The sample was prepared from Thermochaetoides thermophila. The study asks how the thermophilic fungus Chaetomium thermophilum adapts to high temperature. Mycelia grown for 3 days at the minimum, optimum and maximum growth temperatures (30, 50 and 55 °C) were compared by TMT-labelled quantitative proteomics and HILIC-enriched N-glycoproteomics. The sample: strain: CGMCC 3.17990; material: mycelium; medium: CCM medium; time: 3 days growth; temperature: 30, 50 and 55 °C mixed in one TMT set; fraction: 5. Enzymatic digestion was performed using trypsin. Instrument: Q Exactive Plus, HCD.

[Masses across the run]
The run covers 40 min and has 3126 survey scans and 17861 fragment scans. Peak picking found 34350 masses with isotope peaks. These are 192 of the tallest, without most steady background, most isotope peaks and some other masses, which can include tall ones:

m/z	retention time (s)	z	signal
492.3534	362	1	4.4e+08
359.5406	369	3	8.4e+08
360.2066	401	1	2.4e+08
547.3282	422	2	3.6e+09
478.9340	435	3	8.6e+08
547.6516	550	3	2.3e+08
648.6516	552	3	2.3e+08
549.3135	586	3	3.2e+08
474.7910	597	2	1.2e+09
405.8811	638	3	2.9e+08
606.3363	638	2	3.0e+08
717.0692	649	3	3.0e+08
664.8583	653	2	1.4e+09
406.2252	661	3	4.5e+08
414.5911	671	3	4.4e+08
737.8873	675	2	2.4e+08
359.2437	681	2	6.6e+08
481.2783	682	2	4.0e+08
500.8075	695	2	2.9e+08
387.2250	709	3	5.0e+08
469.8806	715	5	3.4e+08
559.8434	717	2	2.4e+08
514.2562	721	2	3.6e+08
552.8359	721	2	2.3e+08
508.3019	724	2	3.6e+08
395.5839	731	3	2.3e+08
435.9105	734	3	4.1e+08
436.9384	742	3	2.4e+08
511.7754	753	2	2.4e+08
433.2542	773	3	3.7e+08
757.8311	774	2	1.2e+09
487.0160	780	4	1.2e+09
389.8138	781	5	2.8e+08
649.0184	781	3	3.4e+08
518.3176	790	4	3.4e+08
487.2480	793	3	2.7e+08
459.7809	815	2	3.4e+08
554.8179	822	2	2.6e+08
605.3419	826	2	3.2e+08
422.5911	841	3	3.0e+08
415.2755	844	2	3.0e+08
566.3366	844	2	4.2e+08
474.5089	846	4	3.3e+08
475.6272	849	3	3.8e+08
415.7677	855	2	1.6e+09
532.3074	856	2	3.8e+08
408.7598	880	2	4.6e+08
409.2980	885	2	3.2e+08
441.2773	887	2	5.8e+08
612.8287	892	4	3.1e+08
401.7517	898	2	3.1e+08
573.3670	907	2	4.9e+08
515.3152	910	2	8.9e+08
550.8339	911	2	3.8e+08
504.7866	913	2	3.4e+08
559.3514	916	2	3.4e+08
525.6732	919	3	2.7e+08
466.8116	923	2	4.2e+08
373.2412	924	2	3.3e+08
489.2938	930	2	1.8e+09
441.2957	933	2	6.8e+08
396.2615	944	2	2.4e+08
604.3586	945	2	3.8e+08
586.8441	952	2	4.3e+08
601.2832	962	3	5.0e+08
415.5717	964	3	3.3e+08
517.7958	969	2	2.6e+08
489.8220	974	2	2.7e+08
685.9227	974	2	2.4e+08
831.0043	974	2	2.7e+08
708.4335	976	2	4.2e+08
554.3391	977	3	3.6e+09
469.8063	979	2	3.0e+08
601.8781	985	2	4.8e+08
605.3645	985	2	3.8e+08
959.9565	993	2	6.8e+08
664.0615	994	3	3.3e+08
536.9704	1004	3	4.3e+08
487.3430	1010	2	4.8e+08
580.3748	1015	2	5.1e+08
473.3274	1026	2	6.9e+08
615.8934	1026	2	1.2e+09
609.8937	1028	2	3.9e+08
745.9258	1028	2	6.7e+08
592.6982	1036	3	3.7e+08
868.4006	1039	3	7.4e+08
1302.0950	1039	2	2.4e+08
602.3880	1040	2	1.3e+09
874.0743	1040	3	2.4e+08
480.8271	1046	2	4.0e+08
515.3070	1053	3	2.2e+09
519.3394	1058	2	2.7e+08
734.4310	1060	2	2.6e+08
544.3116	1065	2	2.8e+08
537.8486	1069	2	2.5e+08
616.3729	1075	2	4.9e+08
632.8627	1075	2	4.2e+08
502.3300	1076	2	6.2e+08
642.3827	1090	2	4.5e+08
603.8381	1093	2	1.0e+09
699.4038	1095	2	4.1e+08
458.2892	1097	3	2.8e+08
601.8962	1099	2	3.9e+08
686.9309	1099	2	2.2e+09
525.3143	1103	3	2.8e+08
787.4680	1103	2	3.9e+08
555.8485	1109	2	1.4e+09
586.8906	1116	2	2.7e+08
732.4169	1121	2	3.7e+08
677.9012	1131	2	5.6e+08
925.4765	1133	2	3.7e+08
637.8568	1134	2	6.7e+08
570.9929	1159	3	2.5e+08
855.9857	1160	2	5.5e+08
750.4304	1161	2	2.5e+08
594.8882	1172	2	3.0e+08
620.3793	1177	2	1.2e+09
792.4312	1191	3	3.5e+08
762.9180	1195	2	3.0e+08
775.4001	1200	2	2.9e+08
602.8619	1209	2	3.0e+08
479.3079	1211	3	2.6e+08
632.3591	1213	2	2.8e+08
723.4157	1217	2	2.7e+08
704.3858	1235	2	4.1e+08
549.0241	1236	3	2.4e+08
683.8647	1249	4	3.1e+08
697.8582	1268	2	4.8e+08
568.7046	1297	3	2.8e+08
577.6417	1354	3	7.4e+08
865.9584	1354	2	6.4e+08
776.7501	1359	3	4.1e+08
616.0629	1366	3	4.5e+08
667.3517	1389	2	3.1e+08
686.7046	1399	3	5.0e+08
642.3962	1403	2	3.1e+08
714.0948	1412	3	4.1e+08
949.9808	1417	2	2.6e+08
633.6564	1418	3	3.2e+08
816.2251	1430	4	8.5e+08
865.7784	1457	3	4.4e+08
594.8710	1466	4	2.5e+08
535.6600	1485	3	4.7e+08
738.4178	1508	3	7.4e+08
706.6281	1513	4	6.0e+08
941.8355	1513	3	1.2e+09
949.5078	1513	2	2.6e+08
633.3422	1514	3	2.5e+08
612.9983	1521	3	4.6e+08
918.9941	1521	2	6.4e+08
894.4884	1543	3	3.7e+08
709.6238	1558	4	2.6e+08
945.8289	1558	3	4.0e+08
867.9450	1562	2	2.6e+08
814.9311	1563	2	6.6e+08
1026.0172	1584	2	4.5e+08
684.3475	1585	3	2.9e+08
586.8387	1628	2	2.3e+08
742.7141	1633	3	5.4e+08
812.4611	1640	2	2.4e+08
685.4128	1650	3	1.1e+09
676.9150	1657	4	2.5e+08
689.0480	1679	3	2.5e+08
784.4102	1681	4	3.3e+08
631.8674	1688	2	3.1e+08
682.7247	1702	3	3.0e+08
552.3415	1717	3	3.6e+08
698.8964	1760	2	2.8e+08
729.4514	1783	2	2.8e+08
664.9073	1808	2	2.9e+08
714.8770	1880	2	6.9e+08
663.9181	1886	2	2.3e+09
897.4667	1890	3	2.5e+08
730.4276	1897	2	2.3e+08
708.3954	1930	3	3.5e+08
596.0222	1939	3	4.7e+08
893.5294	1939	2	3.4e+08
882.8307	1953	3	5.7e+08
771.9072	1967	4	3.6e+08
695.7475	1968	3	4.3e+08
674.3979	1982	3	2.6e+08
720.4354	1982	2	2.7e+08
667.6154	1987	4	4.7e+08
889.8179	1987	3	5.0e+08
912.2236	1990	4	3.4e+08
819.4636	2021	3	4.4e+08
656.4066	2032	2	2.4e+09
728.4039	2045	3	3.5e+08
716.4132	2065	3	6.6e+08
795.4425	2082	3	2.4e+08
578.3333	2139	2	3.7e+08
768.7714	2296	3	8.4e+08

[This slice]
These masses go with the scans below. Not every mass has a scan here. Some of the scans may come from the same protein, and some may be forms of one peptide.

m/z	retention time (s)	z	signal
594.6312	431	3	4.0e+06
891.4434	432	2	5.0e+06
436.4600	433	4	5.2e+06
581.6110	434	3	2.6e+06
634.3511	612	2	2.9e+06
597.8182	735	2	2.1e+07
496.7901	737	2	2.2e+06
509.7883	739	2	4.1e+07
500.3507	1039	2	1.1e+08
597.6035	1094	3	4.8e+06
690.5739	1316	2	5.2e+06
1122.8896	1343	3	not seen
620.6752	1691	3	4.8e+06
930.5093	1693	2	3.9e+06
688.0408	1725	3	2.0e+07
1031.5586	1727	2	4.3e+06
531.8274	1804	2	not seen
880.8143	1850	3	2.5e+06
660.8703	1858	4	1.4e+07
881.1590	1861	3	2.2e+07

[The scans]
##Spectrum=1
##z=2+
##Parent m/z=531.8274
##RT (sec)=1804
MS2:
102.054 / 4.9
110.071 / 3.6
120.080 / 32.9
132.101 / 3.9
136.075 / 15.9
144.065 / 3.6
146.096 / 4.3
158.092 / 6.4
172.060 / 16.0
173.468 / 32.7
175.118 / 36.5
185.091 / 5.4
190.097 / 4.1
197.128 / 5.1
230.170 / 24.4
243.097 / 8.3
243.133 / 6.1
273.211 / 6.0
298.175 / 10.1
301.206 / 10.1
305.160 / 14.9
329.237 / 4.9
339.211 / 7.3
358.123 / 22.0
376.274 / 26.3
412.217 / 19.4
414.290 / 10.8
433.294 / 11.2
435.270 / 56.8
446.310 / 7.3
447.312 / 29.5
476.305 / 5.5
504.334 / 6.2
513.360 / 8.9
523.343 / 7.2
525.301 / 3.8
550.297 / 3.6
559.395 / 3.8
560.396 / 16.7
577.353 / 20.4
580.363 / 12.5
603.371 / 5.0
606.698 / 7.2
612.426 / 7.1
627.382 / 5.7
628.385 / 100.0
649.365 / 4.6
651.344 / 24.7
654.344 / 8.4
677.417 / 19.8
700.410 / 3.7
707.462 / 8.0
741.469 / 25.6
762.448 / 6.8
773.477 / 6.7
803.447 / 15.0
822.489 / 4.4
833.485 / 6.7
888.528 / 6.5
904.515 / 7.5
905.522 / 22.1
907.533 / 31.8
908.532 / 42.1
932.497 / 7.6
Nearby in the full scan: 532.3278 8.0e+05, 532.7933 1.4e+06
Peptide call: (+229.16)-ALVDIFR
Assignment confidence: 0.99
Protein: Alpha-1,2-mannosidase-like protein (CTHT_0042960, G0SAP0, Chaetomium thermophilum)
Interpreted peaks: 175.118 (y1) | 435.270 (y3) | 550.297 (y4) | 649.365 (y5) | 762.448 (y6) | 301.206 (b1) | 414.290 (b2) | 513.360 (b3) | 628.385 (b4) | 741.469 (b5) | 888.528 (b6) | 158.092 (y1-17) | 305.160 (y2-17) | 273.211 (a1) | 120.080 (immonium F) | 230.170 (intact tag)

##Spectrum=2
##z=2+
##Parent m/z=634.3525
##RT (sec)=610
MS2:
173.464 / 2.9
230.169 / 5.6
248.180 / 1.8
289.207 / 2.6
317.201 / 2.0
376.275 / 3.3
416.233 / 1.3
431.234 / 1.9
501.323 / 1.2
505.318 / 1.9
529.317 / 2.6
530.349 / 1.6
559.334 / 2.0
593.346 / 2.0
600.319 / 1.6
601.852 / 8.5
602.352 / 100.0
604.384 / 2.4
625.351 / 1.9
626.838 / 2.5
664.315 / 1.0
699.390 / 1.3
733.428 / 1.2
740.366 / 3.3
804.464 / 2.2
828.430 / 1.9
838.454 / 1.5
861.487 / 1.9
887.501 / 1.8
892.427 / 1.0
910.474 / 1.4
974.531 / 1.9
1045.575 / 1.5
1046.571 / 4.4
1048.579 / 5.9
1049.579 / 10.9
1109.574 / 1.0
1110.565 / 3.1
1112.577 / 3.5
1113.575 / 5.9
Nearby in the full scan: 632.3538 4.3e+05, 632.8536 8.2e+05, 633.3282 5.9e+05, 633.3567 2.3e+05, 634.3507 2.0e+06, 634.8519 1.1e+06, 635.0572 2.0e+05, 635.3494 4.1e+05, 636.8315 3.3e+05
Peptide call: (+229.16)-SM(+15.99)AEVEK(+229.16)
Assignment confidence: 0.90
Protein: ATP-dependent RNA helicase DBP2 (DBP2, G0SFM2, Chaetomium thermophilum)
Interpreted peaks: 376.275 (y1) | 505.318 (y2) | 604.384 (y3) | 733.428 (y4) | 804.464 (y5) | 317.201 (b1) | 664.315 (b4) | 892.427 (b6) | 887.501 (y6-64) | 600.319 (b4-64) | 828.430 (b6-64) | 289.207 (a1) | 602.352 (p-64^2) | 625.351 (p-18^2) | 230.169 (intact tag)
Probable co-eluting peptide: (+229.16)-EGIPPDQQR, charge 2, m/z 634.84; its peaks: 416.233 (b2) | 431.234 (y3) | 529.317 (b3) | 740.366 (y6) | 838.454 (b6) | 910.474 (y8)

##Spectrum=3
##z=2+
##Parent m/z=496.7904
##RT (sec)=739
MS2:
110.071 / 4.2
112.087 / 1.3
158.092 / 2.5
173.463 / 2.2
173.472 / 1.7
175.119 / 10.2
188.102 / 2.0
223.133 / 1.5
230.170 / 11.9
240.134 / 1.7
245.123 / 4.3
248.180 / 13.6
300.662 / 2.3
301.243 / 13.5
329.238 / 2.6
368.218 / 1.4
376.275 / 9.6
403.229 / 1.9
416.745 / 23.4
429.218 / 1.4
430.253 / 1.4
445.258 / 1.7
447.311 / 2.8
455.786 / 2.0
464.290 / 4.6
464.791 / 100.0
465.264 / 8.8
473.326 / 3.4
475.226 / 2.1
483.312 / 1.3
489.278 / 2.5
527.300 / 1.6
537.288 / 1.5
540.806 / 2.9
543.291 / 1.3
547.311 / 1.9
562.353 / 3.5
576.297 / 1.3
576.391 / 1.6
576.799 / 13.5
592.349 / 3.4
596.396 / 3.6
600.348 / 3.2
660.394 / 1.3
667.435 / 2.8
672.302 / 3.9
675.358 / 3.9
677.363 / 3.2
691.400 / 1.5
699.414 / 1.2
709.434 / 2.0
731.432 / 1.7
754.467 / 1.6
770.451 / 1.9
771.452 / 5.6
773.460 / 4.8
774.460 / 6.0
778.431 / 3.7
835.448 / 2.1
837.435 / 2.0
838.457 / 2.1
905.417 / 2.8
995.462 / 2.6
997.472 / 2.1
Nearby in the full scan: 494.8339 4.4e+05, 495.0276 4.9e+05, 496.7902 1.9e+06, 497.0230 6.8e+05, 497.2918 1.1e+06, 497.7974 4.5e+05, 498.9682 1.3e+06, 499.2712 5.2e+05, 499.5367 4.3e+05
Peptide call: (+229.16)-VM(+15.99)ALASR
Assignment confidence: 0.90
Protein: Calcium-transporting ATPase (CTHT_0054200, G0SBN4, Chaetomium thermophilum)
Interpreted peaks: 175.119 (y1) | 329.238 (b1) | 547.311 (b3) | 660.394 (b4) | 731.432 (b5) | 158.092 (y1-17) | 245.123 (y2-17) | 600.348 (y6-64) | 483.312 (b3-64) | 596.396 (b4-64) | 667.435 (b5-64) | 754.467 (b6-64) | 301.243 (a1) | 464.791 (p-64^2) | 112.087 (immonium R-17) | 230.170 (intact tag)

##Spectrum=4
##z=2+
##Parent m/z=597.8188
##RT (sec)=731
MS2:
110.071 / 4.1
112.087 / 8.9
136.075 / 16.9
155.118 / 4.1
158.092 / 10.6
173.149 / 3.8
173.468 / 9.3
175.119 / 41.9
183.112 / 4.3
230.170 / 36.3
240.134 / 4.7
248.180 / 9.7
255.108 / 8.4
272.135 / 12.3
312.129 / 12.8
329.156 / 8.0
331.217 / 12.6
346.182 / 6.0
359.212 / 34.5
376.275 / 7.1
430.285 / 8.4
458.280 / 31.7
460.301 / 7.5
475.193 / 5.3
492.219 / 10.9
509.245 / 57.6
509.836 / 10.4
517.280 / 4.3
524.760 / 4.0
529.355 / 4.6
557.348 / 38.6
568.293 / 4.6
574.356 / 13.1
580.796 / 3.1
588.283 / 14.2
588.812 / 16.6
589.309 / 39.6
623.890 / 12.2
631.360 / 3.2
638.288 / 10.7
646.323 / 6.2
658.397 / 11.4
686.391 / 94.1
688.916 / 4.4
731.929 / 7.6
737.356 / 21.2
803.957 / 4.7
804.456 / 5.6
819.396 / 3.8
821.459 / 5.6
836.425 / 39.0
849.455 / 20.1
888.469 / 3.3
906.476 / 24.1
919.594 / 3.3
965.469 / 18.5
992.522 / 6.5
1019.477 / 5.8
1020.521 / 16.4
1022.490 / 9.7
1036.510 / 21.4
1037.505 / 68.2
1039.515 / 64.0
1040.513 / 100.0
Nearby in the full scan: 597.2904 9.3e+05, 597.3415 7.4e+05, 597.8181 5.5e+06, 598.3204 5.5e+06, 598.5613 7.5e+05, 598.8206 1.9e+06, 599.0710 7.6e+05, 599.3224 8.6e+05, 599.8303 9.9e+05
Peptide call: (+229.16)-EVVEYGNR
Assignment confidence: 0.99
Protein: Calcium-transporting ATPase (CTHT_0054200, G0SBN4, Chaetomium thermophilum)
Interpreted peaks: 175.119 (y1) | 346.182 (y3) | 509.245 (y4) | 638.288 (y5) | 737.356 (y6) | 836.425 (y7) | 359.212 (b1) | 458.280 (b2) | 557.348 (b3) | 686.391 (b4) | 849.455 (b5) | 906.476 (b6) | 1020.521 (b7) | 158.092 (y1-17) | 272.135 (y2-17) | 329.156 (y3-17) | 492.219 (y4-17) | 819.396 (y7-17) | 888.469 (b6-18) | 331.217 (a1) | 430.285 (a2) | 529.355 (a3) | 658.397 (a4) | 821.459 (a5) | 992.522 (a7) | 588.812 (p-18^2) | 589.309 (p-17^2) | 112.087 (immonium R-17) | 136.075 (immonium Y) | 230.170 (intact tag)

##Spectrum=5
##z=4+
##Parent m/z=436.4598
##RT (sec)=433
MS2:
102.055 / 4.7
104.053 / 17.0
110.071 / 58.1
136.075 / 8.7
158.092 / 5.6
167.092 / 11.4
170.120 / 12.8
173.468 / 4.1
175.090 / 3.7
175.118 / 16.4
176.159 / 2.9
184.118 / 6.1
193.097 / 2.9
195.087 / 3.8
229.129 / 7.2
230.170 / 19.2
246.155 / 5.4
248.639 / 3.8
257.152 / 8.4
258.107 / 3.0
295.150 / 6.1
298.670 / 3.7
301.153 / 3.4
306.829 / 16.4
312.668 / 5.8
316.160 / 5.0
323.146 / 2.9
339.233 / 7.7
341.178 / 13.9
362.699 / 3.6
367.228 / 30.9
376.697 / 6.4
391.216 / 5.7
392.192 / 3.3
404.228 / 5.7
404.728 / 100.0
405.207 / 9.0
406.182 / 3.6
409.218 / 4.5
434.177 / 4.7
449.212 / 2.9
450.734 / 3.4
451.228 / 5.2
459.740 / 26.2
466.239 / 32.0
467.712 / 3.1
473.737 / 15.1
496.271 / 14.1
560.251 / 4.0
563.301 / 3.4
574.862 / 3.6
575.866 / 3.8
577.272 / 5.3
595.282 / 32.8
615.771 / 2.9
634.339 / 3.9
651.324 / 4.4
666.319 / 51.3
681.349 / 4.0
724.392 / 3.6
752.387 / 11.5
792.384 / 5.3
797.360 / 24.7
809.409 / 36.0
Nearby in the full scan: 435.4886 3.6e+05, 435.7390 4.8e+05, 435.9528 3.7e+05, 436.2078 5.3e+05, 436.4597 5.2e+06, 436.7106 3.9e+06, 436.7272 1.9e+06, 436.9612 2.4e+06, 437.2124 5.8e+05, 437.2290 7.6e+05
Peptide call: (+229.16)-HEQGAGHMAEGYAR
Assignment confidence: 0.99
Protein: Acetolactate synthase (CTHT_0031330, G0S4K5, Chaetomium thermophilum)
Interpreted peaks: 175.118 (y1) | 246.155 (y2) | 409.218 (y3) | 466.239 (y4) | 595.282 (y5) | 666.319 (y6) | 797.360 (y7) | 467.712 (y8^2) | 560.251 (y11^2) | 367.228 (b1) | 184.118 (b1^2) | 496.271 (b2) | 248.639 (b2^2) | 312.668 (b3^2) | 681.349 (b4) | 341.178 (b4^2) | 752.387 (b5) | 376.697 (b5^2) | 809.409 (b6) | 405.207 (b6^2) | 473.737 (b7^2) | 316.160 (b7^3) | 158.092 (y1-17) | 229.129 (y2-17) | 392.192 (y3-17) | 449.212 (y4-17) | 577.272 (y5-18) | 615.771 (y12-17^2) | 792.384 (b6-17) | 339.233 (a1) | 724.392 (a5) | 167.092 (internal GH-28) | 195.087 (internal GH) | 258.107 (internal EQ) | 323.146 (internal GAGH) | 102.055 (immonium E) | 104.053 (immonium M) | 110.071 (immonium H) | 136.075 (immonium Y) | 230.170 (intact tag)

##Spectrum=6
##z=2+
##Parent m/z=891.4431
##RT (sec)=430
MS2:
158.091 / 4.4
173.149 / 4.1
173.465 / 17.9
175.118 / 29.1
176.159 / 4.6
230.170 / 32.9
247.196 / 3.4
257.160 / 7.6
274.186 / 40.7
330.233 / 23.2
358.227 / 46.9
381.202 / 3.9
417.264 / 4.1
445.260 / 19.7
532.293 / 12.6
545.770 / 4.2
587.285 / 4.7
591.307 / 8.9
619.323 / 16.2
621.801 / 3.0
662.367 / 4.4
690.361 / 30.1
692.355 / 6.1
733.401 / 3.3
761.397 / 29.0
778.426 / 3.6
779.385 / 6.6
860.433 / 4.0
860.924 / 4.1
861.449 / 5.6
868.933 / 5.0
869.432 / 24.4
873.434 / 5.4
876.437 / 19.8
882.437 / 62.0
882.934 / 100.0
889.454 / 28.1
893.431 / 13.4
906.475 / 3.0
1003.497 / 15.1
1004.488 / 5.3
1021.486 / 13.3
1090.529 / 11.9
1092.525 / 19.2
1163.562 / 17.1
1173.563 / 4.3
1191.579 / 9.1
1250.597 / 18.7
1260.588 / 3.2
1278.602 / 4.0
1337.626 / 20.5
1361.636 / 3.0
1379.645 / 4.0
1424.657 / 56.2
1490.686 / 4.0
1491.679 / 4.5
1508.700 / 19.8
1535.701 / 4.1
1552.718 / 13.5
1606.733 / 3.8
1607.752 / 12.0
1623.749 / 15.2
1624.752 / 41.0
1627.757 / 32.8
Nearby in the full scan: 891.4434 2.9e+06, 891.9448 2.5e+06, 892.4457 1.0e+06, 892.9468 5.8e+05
Peptide call: (+229.16)-QSSSAAQNSTSTEVR
Assignment confidence: 0.99
Protein: Acetolactate synthase (CTHT_0031330, G0S4K5, Chaetomium thermophilum)
Interpreted peaks: 175.118 (y1) | 274.186 (y2) | 591.307 (y5) | 692.355 (y6) | 779.385 (y7) | 893.431 (y8) | 1021.486 (y9) | 1092.525 (y10) | 1163.562 (y11) | 1250.597 (y12) | 1337.626 (y13) | 1424.657 (y14) | 358.227 (b1) | 445.260 (b2) | 532.293 (b3) | 619.323 (b4) | 690.361 (b5) | 761.397 (b6) | 889.454 (b7) | 1003.497 (b8) | 1090.529 (b9) | 1191.579 (b10) | 1278.602 (b11) | 1379.645 (b12) | 1508.700 (b13) | 1607.752 (b14) | 158.091 (y1-17) | 257.160 (y2-17) | 1173.563 (b10-18) | 1260.588 (b11-18) | 1361.636 (b12-18) | 1490.686 (b13-18) | 1491.679 (b13-17) | 330.233 (a1) | 417.264 (a2) | 662.367 (a5) | 733.401 (a6) | 882.437 (p-18^2) | 882.934 (p-17^2) | 230.170 (intact tag)

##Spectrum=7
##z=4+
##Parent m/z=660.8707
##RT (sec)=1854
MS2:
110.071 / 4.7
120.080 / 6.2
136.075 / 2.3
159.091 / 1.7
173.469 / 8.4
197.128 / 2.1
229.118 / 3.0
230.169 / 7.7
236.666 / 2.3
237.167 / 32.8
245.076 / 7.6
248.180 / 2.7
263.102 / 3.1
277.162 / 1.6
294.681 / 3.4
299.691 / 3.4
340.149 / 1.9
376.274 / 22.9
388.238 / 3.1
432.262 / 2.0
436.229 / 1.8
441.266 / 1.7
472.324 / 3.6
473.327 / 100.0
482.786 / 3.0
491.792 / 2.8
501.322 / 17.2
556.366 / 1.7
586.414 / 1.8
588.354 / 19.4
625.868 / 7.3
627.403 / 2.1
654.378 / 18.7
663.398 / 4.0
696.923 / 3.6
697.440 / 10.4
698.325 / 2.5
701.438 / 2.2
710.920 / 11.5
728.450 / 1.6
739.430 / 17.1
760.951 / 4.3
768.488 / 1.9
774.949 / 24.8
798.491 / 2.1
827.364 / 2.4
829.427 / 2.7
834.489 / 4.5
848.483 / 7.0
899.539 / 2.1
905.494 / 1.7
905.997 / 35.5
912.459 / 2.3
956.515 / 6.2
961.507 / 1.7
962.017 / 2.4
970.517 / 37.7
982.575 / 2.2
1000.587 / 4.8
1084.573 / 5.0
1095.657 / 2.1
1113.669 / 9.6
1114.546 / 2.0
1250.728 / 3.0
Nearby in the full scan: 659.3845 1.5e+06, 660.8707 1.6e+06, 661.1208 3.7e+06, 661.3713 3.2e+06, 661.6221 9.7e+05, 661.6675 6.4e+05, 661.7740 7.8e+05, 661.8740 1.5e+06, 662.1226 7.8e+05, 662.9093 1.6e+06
Peptide call: (+229.16)-ASLPVTTTLHGLGAFDELDPK(+229.16)
Assignment confidence: 0.99
Protein: Acetolactate synthase (CTHT_0031330, G0S4K5, Chaetomium thermophilum)
Interpreted peaks: 376.274 (y1) | 473.327 (y2) | 237.167 (y2^2) | 588.354 (y3) | 294.681 (y3^2) | 701.438 (y4) | 388.238 (b2) | 501.322 (b3) | 697.440 (b5) | 798.491 (b6) | 899.539 (b7) | 1000.587 (b8) | 1113.669 (b9) | 1250.728 (b10) | 625.868 (b10^2) | 654.378 (b11^2) | 710.920 (b12^2) | 739.430 (b13^2) | 774.949 (b14^2) | 848.483 (b15^2) | 905.997 (b16^2) | 970.517 (b17^2) | 1084.573 (b19^2) | 982.575 (b8-18) | 1095.657 (b9-18) | 961.507 (b17-18^2) | 197.128 (internal PV) | 229.118 (internal LD) | 245.076 (internal DE) | 263.102 (internal FD) | 110.071 (immonium H) | 120.080 (immonium F) | 230.169 (intact tag)

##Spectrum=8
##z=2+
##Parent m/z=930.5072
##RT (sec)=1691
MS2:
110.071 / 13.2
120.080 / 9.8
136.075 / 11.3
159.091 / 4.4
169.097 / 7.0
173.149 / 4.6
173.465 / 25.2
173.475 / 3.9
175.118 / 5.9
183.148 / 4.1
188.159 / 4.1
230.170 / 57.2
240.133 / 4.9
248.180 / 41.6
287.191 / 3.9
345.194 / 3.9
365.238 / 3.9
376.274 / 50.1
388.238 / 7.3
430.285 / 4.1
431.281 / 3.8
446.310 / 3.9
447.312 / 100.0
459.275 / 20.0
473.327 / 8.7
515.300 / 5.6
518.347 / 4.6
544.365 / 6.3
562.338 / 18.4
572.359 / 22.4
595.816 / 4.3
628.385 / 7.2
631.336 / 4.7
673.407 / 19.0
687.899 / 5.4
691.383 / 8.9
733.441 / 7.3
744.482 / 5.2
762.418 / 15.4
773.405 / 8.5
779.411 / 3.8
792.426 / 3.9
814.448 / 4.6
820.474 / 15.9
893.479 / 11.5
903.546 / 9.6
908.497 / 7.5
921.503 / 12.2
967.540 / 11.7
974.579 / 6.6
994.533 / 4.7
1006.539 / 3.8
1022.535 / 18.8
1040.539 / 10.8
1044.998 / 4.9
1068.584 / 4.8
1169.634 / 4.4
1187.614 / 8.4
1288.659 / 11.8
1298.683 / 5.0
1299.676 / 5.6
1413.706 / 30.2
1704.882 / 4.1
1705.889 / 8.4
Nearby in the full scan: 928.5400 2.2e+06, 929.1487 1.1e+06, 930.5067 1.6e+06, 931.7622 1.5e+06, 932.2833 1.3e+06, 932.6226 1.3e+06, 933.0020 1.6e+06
Peptide call: (+229.16)-GTAITFFTTEN(+0.98)AK(+229.16)
Assignment confidence: 0.99
Protein: ATP-dependent RNA helicase DBP2 (DBP2, G0SFM2, Chaetomium thermophilum)
Interpreted peaks: 376.274 (y1) | 447.312 (y2) | 562.338 (y3) | 691.383 (y4) | 792.426 (y5) | 893.479 (y6) | 1040.539 (y7) | 1187.614 (y8) | 1288.659 (y9) | 287.191 (b1) | 388.238 (b2) | 459.275 (b3) | 572.359 (b4) | 673.407 (b5) | 820.474 (b6) | 967.540 (b7) | 1068.584 (b8) | 1169.634 (b9) | 1298.683 (b10) | 1413.706 (b11) | 430.285 (y2-17) | 1022.535 (y7-18) | 431.281 (a3) | 544.365 (a4) | 921.503 (p-18^2) | 120.080 (immonium F) | 230.170 (intact tag) | 1299.676 (b10 iso1)

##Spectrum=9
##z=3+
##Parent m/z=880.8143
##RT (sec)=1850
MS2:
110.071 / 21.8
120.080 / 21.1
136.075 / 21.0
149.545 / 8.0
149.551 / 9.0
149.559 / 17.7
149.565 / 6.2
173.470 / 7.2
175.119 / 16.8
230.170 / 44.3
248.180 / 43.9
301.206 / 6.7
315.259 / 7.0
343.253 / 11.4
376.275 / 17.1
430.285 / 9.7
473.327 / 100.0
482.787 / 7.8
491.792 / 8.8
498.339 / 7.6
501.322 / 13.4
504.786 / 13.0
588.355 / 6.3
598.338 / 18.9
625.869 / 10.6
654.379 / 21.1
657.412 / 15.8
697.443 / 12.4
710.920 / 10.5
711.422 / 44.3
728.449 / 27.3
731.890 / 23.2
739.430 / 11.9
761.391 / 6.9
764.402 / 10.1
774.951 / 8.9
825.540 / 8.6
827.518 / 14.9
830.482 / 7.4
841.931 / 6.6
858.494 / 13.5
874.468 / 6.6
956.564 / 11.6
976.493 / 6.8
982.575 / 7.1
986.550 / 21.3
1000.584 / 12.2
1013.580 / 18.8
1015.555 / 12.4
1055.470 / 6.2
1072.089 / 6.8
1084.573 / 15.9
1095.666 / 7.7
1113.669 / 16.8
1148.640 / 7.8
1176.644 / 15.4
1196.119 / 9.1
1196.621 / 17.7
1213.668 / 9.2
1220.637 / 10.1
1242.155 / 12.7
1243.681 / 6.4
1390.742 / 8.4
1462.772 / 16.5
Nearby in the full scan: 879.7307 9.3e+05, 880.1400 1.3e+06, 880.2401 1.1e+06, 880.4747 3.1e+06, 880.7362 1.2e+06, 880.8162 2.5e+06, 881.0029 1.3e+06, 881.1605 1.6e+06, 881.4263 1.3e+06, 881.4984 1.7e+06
Same neutral mass as scan 7, in a different charge state and at about the same time. The peaks in common include scan 7's b11^2, b12^2, b13^2, b14^2, b19^2, y1, y2 and y3.
Peptide call: (+229.16)-ASLPVTTTLHGLGAFDELDPK(+229.16)
Assignment confidence: 0.90
Protein: Acetolactate synthase (CTHT_0031330, G0S4K5, Chaetomium thermophilum)
Interpreted peaks: 376.275 (y1) | 473.327 (y2) | 588.355 (y3) | 830.482 (y5) | 1220.637 (y9) | 1390.742 (y11) | 764.402 (y12^2) | 301.206 (b1) | 501.322 (b3) | 697.443 (b5) | 1000.584 (b8) | 1113.669 (b9) | 625.869 (b10^2) | 654.379 (b11^2) | 710.920 (b12^2) | 739.430 (b13^2) | 774.951 (b14^2) | 1084.573 (b19^2) | 982.575 (b8-18) | 1095.666 (b9-18) | 110.071 (immonium H) | 120.080 (immonium F) | 230.170 (intact tag)

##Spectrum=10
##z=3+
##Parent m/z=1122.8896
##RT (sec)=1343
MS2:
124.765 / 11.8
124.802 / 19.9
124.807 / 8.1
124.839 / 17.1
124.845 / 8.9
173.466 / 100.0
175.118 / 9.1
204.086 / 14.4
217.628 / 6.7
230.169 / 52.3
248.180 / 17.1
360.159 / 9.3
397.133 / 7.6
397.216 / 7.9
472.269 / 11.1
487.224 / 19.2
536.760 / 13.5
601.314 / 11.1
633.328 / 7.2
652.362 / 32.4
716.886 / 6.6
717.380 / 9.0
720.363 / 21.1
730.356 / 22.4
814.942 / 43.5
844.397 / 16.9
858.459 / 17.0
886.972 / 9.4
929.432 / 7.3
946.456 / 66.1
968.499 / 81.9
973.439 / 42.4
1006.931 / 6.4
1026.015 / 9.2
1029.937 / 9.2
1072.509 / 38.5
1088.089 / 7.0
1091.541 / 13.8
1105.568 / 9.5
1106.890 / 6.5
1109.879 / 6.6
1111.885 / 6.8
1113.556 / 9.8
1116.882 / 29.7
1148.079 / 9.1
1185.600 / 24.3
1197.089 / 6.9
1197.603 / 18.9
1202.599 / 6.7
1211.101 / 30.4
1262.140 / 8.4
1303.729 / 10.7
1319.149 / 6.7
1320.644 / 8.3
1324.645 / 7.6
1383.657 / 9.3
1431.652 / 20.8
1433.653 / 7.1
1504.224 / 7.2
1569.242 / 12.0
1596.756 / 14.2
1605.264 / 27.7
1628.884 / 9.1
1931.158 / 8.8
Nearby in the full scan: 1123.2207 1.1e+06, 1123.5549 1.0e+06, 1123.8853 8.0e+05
Peptide call: (+229.16)-NQEENEVLMDYGSPVEK(+229.16)PESGGSLSGR
Assignment confidence: 0.99
Protein: Mid2 domain-containing protein (CTHT_0012890, G0S1A3, Chaetomium thermophilum)
Interpreted peaks: 175.118 (y1) | 633.328 (y7) | 720.363 (y8) | 946.456 (y10) | 1303.729 (y11) | 652.362 (y11^2) | 716.886 (y12^2) | 1628.884 (y14) | 814.942 (y14^2) | 858.459 (y15^2) | 886.972 (y16^2) | 968.499 (y17^2) | 1026.015 (y18^2) | 1091.541 (y19^2) | 1148.079 (y20^2) | 1197.603 (y21^2) | 1262.140 (y22^2) | 1319.149 (y23^2) | 1383.657 (y24^2) | 472.269 (b2) | 601.314 (b3) | 730.356 (b4) | 844.397 (b5) | 973.439 (b6) | 1072.509 (b7) | 1185.600 (b8) | 1431.652 (b10) | 1211.101 (b17^2) | 1596.756 (b26^2) | 929.432 (y10-17) | 1202.599 (b17-17^2) | 1116.882 (p-18^3) | 360.159 (internal LMD) | 230.169 (intact tag)

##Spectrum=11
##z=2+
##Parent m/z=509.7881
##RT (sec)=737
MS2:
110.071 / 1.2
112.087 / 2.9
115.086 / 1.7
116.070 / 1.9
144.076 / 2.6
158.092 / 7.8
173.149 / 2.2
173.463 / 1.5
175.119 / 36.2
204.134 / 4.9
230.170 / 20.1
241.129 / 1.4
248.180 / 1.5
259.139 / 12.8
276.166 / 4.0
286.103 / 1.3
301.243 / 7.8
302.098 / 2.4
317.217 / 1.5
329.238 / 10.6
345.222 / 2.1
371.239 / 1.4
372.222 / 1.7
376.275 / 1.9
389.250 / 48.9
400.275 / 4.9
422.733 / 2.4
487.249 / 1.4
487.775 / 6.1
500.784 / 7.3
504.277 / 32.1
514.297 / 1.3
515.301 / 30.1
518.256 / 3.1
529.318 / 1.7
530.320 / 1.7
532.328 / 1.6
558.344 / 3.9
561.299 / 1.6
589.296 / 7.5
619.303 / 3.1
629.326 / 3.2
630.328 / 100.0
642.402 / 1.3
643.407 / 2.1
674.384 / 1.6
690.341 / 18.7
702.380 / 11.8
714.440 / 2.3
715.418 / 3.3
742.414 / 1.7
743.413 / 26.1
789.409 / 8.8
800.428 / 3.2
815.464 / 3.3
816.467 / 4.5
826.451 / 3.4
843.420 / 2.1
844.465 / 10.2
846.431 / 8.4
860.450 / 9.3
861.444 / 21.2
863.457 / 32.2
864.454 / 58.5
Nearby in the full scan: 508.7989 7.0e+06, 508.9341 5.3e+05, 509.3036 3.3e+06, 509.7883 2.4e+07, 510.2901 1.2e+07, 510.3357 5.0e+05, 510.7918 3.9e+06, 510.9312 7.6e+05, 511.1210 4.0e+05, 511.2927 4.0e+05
Peptide call: (+229.16)-VADDITR
Assignment confidence: 0.99
Protein: ATP-dependent RNA helicase DBP2 (DBP2, G0SFM2, Chaetomium thermophilum)
Interpreted peaks: 175.119 (y1) | 276.166 (y2) | 389.250 (y3) | 504.277 (y4) | 619.303 (y5) | 690.341 (y6) | 329.238 (b1) | 400.275 (b2) | 515.301 (b3) | 630.328 (b4) | 743.413 (b5) | 844.465 (b6) | 158.092 (y1-17) | 259.139 (y2-17) | 371.239 (y3-18) | 372.222 (y3-17) | 487.249 (y4-17) | 826.451 (b6-18) | 301.243 (a1) | 715.418 (a5) | 816.467 (a6) | 500.784 (p-18^2) | 302.098 (internal ADD) | 112.087 (immonium R-17) | 230.170 (intact tag)

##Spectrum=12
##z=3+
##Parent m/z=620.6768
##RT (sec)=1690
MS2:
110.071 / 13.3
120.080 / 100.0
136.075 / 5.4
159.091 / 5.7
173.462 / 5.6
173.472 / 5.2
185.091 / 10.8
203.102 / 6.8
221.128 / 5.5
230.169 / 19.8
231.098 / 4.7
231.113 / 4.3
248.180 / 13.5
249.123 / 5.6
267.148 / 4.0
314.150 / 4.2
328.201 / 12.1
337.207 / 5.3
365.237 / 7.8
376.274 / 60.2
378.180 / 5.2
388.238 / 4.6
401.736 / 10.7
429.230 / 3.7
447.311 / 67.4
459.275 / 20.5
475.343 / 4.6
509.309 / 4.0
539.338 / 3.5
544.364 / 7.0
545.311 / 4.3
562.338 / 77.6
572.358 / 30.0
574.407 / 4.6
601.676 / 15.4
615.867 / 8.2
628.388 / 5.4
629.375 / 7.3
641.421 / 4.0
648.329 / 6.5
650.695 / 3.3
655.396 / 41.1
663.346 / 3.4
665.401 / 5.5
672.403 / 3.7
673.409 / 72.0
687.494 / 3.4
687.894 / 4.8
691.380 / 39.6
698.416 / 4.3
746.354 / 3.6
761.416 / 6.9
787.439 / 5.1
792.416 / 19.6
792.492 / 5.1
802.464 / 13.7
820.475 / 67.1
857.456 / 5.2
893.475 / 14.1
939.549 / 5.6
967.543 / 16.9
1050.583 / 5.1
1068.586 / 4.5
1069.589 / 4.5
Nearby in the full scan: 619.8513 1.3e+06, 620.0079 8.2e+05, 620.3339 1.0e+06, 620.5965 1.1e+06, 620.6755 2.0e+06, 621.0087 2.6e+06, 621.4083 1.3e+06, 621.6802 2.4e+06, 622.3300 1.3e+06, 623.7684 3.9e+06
Same neutral mass as scan 8, at another charge and at about the same time. The peaks in common include scan 8's b6, b7, b8, y1, y2, y3, y4 and y6.
Peptide call: (+229.16)-GTAITFFTTEN(+0.98)AK(+229.16)
Assignment confidence: 0.99
Protein: ATP-dependent RNA helicase DBP2 (DBP2, G0SFM2, Chaetomium thermophilum)
Interpreted peaks: 376.274 (y1) | 447.311 (y2) | 562.338 (y3) | 691.380 (y4) | 893.475 (y6) | 388.238 (b2) | 459.275 (b3) | 572.358 (b4) | 673.409 (b5) | 820.475 (b6) | 967.543 (b7) | 1068.586 (b8) | 545.311 (y3-17) | 655.396 (b5-18) | 802.464 (b6-18) | 1050.583 (b8-18) | 544.364 (a4) | 939.549 (a7) | 185.091 (internal TT-18) | 203.102 (internal TT) | 221.128 (internal TF-28) | 231.098 (internal TE) | 231.113 (internal TF-18) | 249.123 (internal TF) | 120.080 (immonium F) | 230.169 (intact tag) | 1069.589 (b8 iso1)

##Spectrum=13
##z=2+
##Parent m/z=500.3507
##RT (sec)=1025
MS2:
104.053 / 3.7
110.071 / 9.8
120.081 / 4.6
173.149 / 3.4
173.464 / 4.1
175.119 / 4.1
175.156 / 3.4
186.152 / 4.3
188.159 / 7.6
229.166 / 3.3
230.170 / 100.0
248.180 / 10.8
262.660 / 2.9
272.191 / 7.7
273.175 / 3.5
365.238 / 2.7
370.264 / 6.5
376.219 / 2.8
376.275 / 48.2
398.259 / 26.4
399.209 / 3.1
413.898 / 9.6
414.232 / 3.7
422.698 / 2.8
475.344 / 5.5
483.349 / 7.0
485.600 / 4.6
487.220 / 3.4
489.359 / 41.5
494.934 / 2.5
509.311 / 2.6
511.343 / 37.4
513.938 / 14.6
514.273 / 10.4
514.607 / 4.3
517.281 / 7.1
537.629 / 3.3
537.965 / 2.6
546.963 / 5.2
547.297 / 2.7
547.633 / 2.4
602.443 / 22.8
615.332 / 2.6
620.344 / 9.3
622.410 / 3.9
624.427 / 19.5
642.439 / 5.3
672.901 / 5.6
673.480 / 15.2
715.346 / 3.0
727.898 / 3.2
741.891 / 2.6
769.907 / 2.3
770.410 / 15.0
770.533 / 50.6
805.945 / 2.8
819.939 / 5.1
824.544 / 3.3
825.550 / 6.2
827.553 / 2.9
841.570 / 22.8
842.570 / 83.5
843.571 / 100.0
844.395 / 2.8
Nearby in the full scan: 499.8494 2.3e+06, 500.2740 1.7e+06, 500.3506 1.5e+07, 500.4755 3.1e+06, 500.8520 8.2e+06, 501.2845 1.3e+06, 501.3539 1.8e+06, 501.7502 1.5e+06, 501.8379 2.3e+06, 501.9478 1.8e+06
Peptide call: unidentified

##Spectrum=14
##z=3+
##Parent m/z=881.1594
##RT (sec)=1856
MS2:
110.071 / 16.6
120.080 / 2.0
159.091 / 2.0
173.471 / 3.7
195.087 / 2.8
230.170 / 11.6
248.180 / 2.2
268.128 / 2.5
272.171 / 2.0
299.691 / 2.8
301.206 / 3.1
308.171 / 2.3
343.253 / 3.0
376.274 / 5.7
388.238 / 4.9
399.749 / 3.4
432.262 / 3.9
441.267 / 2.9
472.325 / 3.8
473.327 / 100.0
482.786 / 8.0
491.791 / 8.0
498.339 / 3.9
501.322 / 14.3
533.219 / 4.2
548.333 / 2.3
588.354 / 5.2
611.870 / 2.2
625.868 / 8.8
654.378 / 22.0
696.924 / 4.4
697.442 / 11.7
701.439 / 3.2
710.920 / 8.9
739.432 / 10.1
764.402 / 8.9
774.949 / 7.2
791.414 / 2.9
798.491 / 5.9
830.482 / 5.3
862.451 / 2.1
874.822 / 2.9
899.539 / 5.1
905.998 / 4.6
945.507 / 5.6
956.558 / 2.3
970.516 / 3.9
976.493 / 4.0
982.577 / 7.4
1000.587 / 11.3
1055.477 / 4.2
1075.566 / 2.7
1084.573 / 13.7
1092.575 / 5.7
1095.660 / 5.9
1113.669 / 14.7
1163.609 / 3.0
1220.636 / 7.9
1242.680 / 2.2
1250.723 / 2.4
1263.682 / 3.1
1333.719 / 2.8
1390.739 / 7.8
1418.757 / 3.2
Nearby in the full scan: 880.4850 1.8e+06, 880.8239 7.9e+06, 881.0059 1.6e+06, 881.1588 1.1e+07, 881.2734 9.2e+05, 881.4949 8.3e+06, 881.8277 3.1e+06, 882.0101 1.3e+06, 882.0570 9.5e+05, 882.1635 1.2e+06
Peptide call: (+229.16)-ASLPVTTTLHGLGAFDELDPK(+229.16) picked at isotope +1
Assignment confidence: 0.99
Protein: Acetolactate synthase (CTHT_0031330, G0S4K5, Chaetomium thermophilum)
Interpreted peaks: 376.274 (y1) | 473.327 (y2) | 588.354 (y3) | 701.439 (y4) | 830.482 (y5) | 945.507 (y6) | 1092.575 (y7) | 1163.609 (y8) | 1220.636 (y9) | 1333.719 (y10) | 1390.739 (y11) | 764.402 (y12^2) | 301.206 (b1) | 388.238 (b2) | 501.322 (b3) | 697.442 (b5) | 798.491 (b6) | 899.539 (b7) | 1000.587 (b8) | 1113.669 (b9) | 1250.723 (b10) | 625.868 (b10^2) | 654.378 (b11^2) | 710.920 (b12^2) | 739.432 (b13^2) | 774.949 (b14^2) | 905.998 (b16^2) | 970.516 (b17^2) | 1084.573 (b19^2) | 982.577 (b8-18) | 1095.660 (b9-18) | 874.822 (p-18^3) | 195.087 (internal HG) | 308.171 (internal LHG) | 110.071 (immonium H) | 120.080 (immonium F) | 230.170 (intact tag)

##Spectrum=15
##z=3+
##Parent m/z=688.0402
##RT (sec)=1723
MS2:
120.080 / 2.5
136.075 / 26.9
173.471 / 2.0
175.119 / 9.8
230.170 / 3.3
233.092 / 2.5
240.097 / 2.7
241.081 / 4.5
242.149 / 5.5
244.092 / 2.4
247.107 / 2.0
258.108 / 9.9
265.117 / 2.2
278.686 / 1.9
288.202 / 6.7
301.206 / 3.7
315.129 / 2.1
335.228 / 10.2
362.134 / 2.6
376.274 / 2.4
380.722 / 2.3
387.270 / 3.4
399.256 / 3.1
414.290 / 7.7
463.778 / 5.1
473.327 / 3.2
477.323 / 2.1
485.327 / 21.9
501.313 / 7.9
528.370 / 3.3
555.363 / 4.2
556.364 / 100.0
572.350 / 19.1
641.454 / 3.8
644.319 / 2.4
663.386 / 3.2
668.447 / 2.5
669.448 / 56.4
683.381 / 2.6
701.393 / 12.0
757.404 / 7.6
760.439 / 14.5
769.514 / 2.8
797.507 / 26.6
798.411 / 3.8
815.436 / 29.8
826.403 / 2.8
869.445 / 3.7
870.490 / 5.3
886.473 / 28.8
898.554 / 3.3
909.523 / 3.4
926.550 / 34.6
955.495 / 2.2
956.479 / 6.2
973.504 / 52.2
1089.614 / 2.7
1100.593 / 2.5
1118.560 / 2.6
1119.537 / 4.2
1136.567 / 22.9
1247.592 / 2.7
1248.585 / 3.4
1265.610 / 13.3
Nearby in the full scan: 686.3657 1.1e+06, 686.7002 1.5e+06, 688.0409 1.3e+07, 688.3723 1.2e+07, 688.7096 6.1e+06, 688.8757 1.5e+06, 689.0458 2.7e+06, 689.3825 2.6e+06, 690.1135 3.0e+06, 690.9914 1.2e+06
Peptide call: (+229.16)-AIAALQEYSANEANVLR
Assignment confidence: 0.99
Protein: Calcium-transporting ATPase (CTHT_0054200, G0SBN4, Chaetomium thermophilum)
Interpreted peaks: 175.119 (y1) | 288.202 (y2) | 387.270 (y3) | 501.313 (y4) | 572.350 (y5) | 701.393 (y6) | 815.436 (y7) | 886.473 (y8) | 973.504 (y9) | 1136.567 (y10) | 1265.610 (y11) | 301.206 (b1) | 414.290 (b2) | 485.327 (b3) | 556.364 (b4) | 669.448 (b5) | 797.507 (b6) | 926.550 (b7) | 1089.614 (b8) | 683.381 (y6-18) | 798.411 (y7-17) | 869.445 (y8-17) | 955.495 (y9-18) | 956.479 (y9-17) | 1118.560 (y10-18) | 1119.537 (y10-17) | 1247.592 (y11-18) | 1248.585 (y11-17) | 909.523 (b7-17) | 528.370 (a4) | 641.454 (a5) | 769.514 (a6) | 898.554 (a7) | 240.097 (internal QE-18) | 242.149 (internal LQ) | 244.092 (internal NE) | 258.108 (internal QE) | 315.129 (internal ANE) | 136.075 (immonium Y) | 230.170 (intact tag)

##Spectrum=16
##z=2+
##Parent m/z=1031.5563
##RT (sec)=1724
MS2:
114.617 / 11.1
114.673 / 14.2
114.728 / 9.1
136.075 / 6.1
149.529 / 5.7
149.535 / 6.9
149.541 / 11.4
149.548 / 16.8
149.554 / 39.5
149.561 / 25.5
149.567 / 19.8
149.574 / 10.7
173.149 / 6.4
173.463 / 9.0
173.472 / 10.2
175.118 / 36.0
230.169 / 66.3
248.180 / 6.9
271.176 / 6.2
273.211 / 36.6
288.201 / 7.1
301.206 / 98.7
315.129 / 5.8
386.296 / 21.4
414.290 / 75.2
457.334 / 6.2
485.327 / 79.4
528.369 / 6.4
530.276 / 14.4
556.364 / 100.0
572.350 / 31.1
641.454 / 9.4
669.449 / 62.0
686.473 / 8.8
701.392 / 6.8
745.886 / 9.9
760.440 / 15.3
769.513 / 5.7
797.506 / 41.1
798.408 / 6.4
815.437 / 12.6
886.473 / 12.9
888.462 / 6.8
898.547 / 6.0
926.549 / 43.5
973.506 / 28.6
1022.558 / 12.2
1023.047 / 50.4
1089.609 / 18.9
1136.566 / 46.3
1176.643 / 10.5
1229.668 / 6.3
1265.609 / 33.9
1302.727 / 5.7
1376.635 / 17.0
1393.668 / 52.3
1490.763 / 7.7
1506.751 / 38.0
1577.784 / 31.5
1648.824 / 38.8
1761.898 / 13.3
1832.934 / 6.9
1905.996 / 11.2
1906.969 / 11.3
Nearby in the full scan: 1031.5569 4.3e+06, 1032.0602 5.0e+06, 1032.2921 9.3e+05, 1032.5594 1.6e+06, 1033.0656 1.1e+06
The same neutral mass as scan 15, at another charge and at about the same time. The peaks in common include that scan's y2, y5, y6, y7, y8, y9, y10 and y11.
Peptide call: (+229.16)-AIAALQEYSANEANVLR
Assignment confidence: 0.99
Protein: Calcium-transporting ATPase (CTHT_0054200, G0SBN4, Chaetomium thermophilum)
Interpreted peaks: 175.118 (y1) | 288.201 (y2) | 572.350 (y5) | 701.392 (y6) | 815.437 (y7) | 886.473 (y8) | 973.506 (y9) | 1136.566 (y10) | 1265.609 (y11) | 1393.668 (y12) | 1506.751 (y13) | 1577.784 (y14) | 1648.824 (y15) | 1761.898 (y16) | 301.206 (b1) | 414.290 (b2) | 485.327 (b3) | 556.364 (b4) | 669.449 (b5) | 797.506 (b6) | 926.549 (b7) | 1089.609 (b8) | 1176.643 (b9) | 1490.763 (b12) | 271.176 (y2-17) | 798.408 (y7-17) | 1376.635 (y12-17) | 1229.668 (b10-18) | 273.211 (a1) | 386.296 (a2) | 457.334 (a3) | 528.369 (a4) | 641.454 (a5) | 769.513 (a6) | 1022.558 (p-18^2) | 1023.047 (p-17^2) | 315.129 (internal ANE) | 136.075 (immonium Y) | 230.169 (intact tag)

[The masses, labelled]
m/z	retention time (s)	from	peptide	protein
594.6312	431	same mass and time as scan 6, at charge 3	(+229.16)-QSSSAAQNSTSTEVR	Acetolactate synthase (G0S4K5)
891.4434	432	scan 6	(+229.16)-QSSSAAQNSTSTEVR	Acetolactate synthase (G0S4K5)
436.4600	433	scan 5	(+229.16)-HEQGAGHMAEGYAR	Acetolactate synthase (G0S4K5)
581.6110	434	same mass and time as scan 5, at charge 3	(+229.16)-HEQGAGHMAEGYAR	Acetolactate synthase (G0S4K5)
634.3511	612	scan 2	(+229.16)-SM(+15.99)AEVEK(+229.16)	DBP2
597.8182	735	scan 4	(+229.16)-EVVEYGNR	Calcium-transporting ATPase (G0SBN4)
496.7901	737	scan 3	(+229.16)-VM(+15.99)ALASR	Calcium-transporting ATPase (G0SBN4)
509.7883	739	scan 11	(+229.16)-VADDITR	DBP2
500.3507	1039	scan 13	unassigned	-
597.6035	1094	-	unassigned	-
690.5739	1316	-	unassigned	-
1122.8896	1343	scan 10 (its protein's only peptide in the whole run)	(+229.16)-NQEENEVLMDYGSPVEK(+229.16)PESGGSLSGR	Mid2 domain-containing protein (G0S1A3) (rests on one peptide)
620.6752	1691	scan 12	(+229.16)-GTAITFFTTEN(+0.98)AK(+229.16)	DBP2
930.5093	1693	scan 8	(+229.16)-GTAITFFTTEN(+0.98)AK(+229.16)	DBP2
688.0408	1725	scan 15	(+229.16)-AIAALQEYSANEANVLR	Calcium-transporting ATPase (G0SBN4)
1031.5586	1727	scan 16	(+229.16)-AIAALQEYSANEANVLR	Calcium-transporting ATPase (G0SBN4)
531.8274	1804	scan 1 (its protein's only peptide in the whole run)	(+229.16)-ALVDIFR	Alpha-1,2-mannosidase-like protein (G0SAP0) (rests on one peptide)
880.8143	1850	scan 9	(+229.16)-ASLPVTTTLHGLGAFDELDPK(+229.16)	Acetolactate synthase (G0S4K5)
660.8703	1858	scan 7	(+229.16)-ASLPVTTTLHGLGAFDELDPK(+229.16)	Acetolactate synthase (G0S4K5)
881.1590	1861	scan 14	(+229.16)-ASLPVTTTLHGLGAFDELDPK(+229.16) picked at isotope +1	Acetolactate synthase (G0S4K5)

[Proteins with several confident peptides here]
- Scans 2, 8, 11 and 12: 3 peptides of ATP-dependent RNA helicase DBP2 (DBP2, G0SFM2, Chaetomium thermophilum). These scans cover residues 104-110, 390-396 and 476-488 of its 556 residues.
- Scans 3, 4, 15 and 16: 3 peptides of Calcium-transporting ATPase (CTHT_0054200, G0SBN4, Chaetomium thermophilum). These scans cover residues 114-130, 538-545 and 549-555 of its 995 residues.
- Scans 5, 6, 7, 9 and 14: 3 peptides of Acetolactate synthase (CTHT_0031330, G0S4K5, Chaetomium thermophilum). These scans cover residues 45-59, 141-154 and 332-352 of its 696 residues.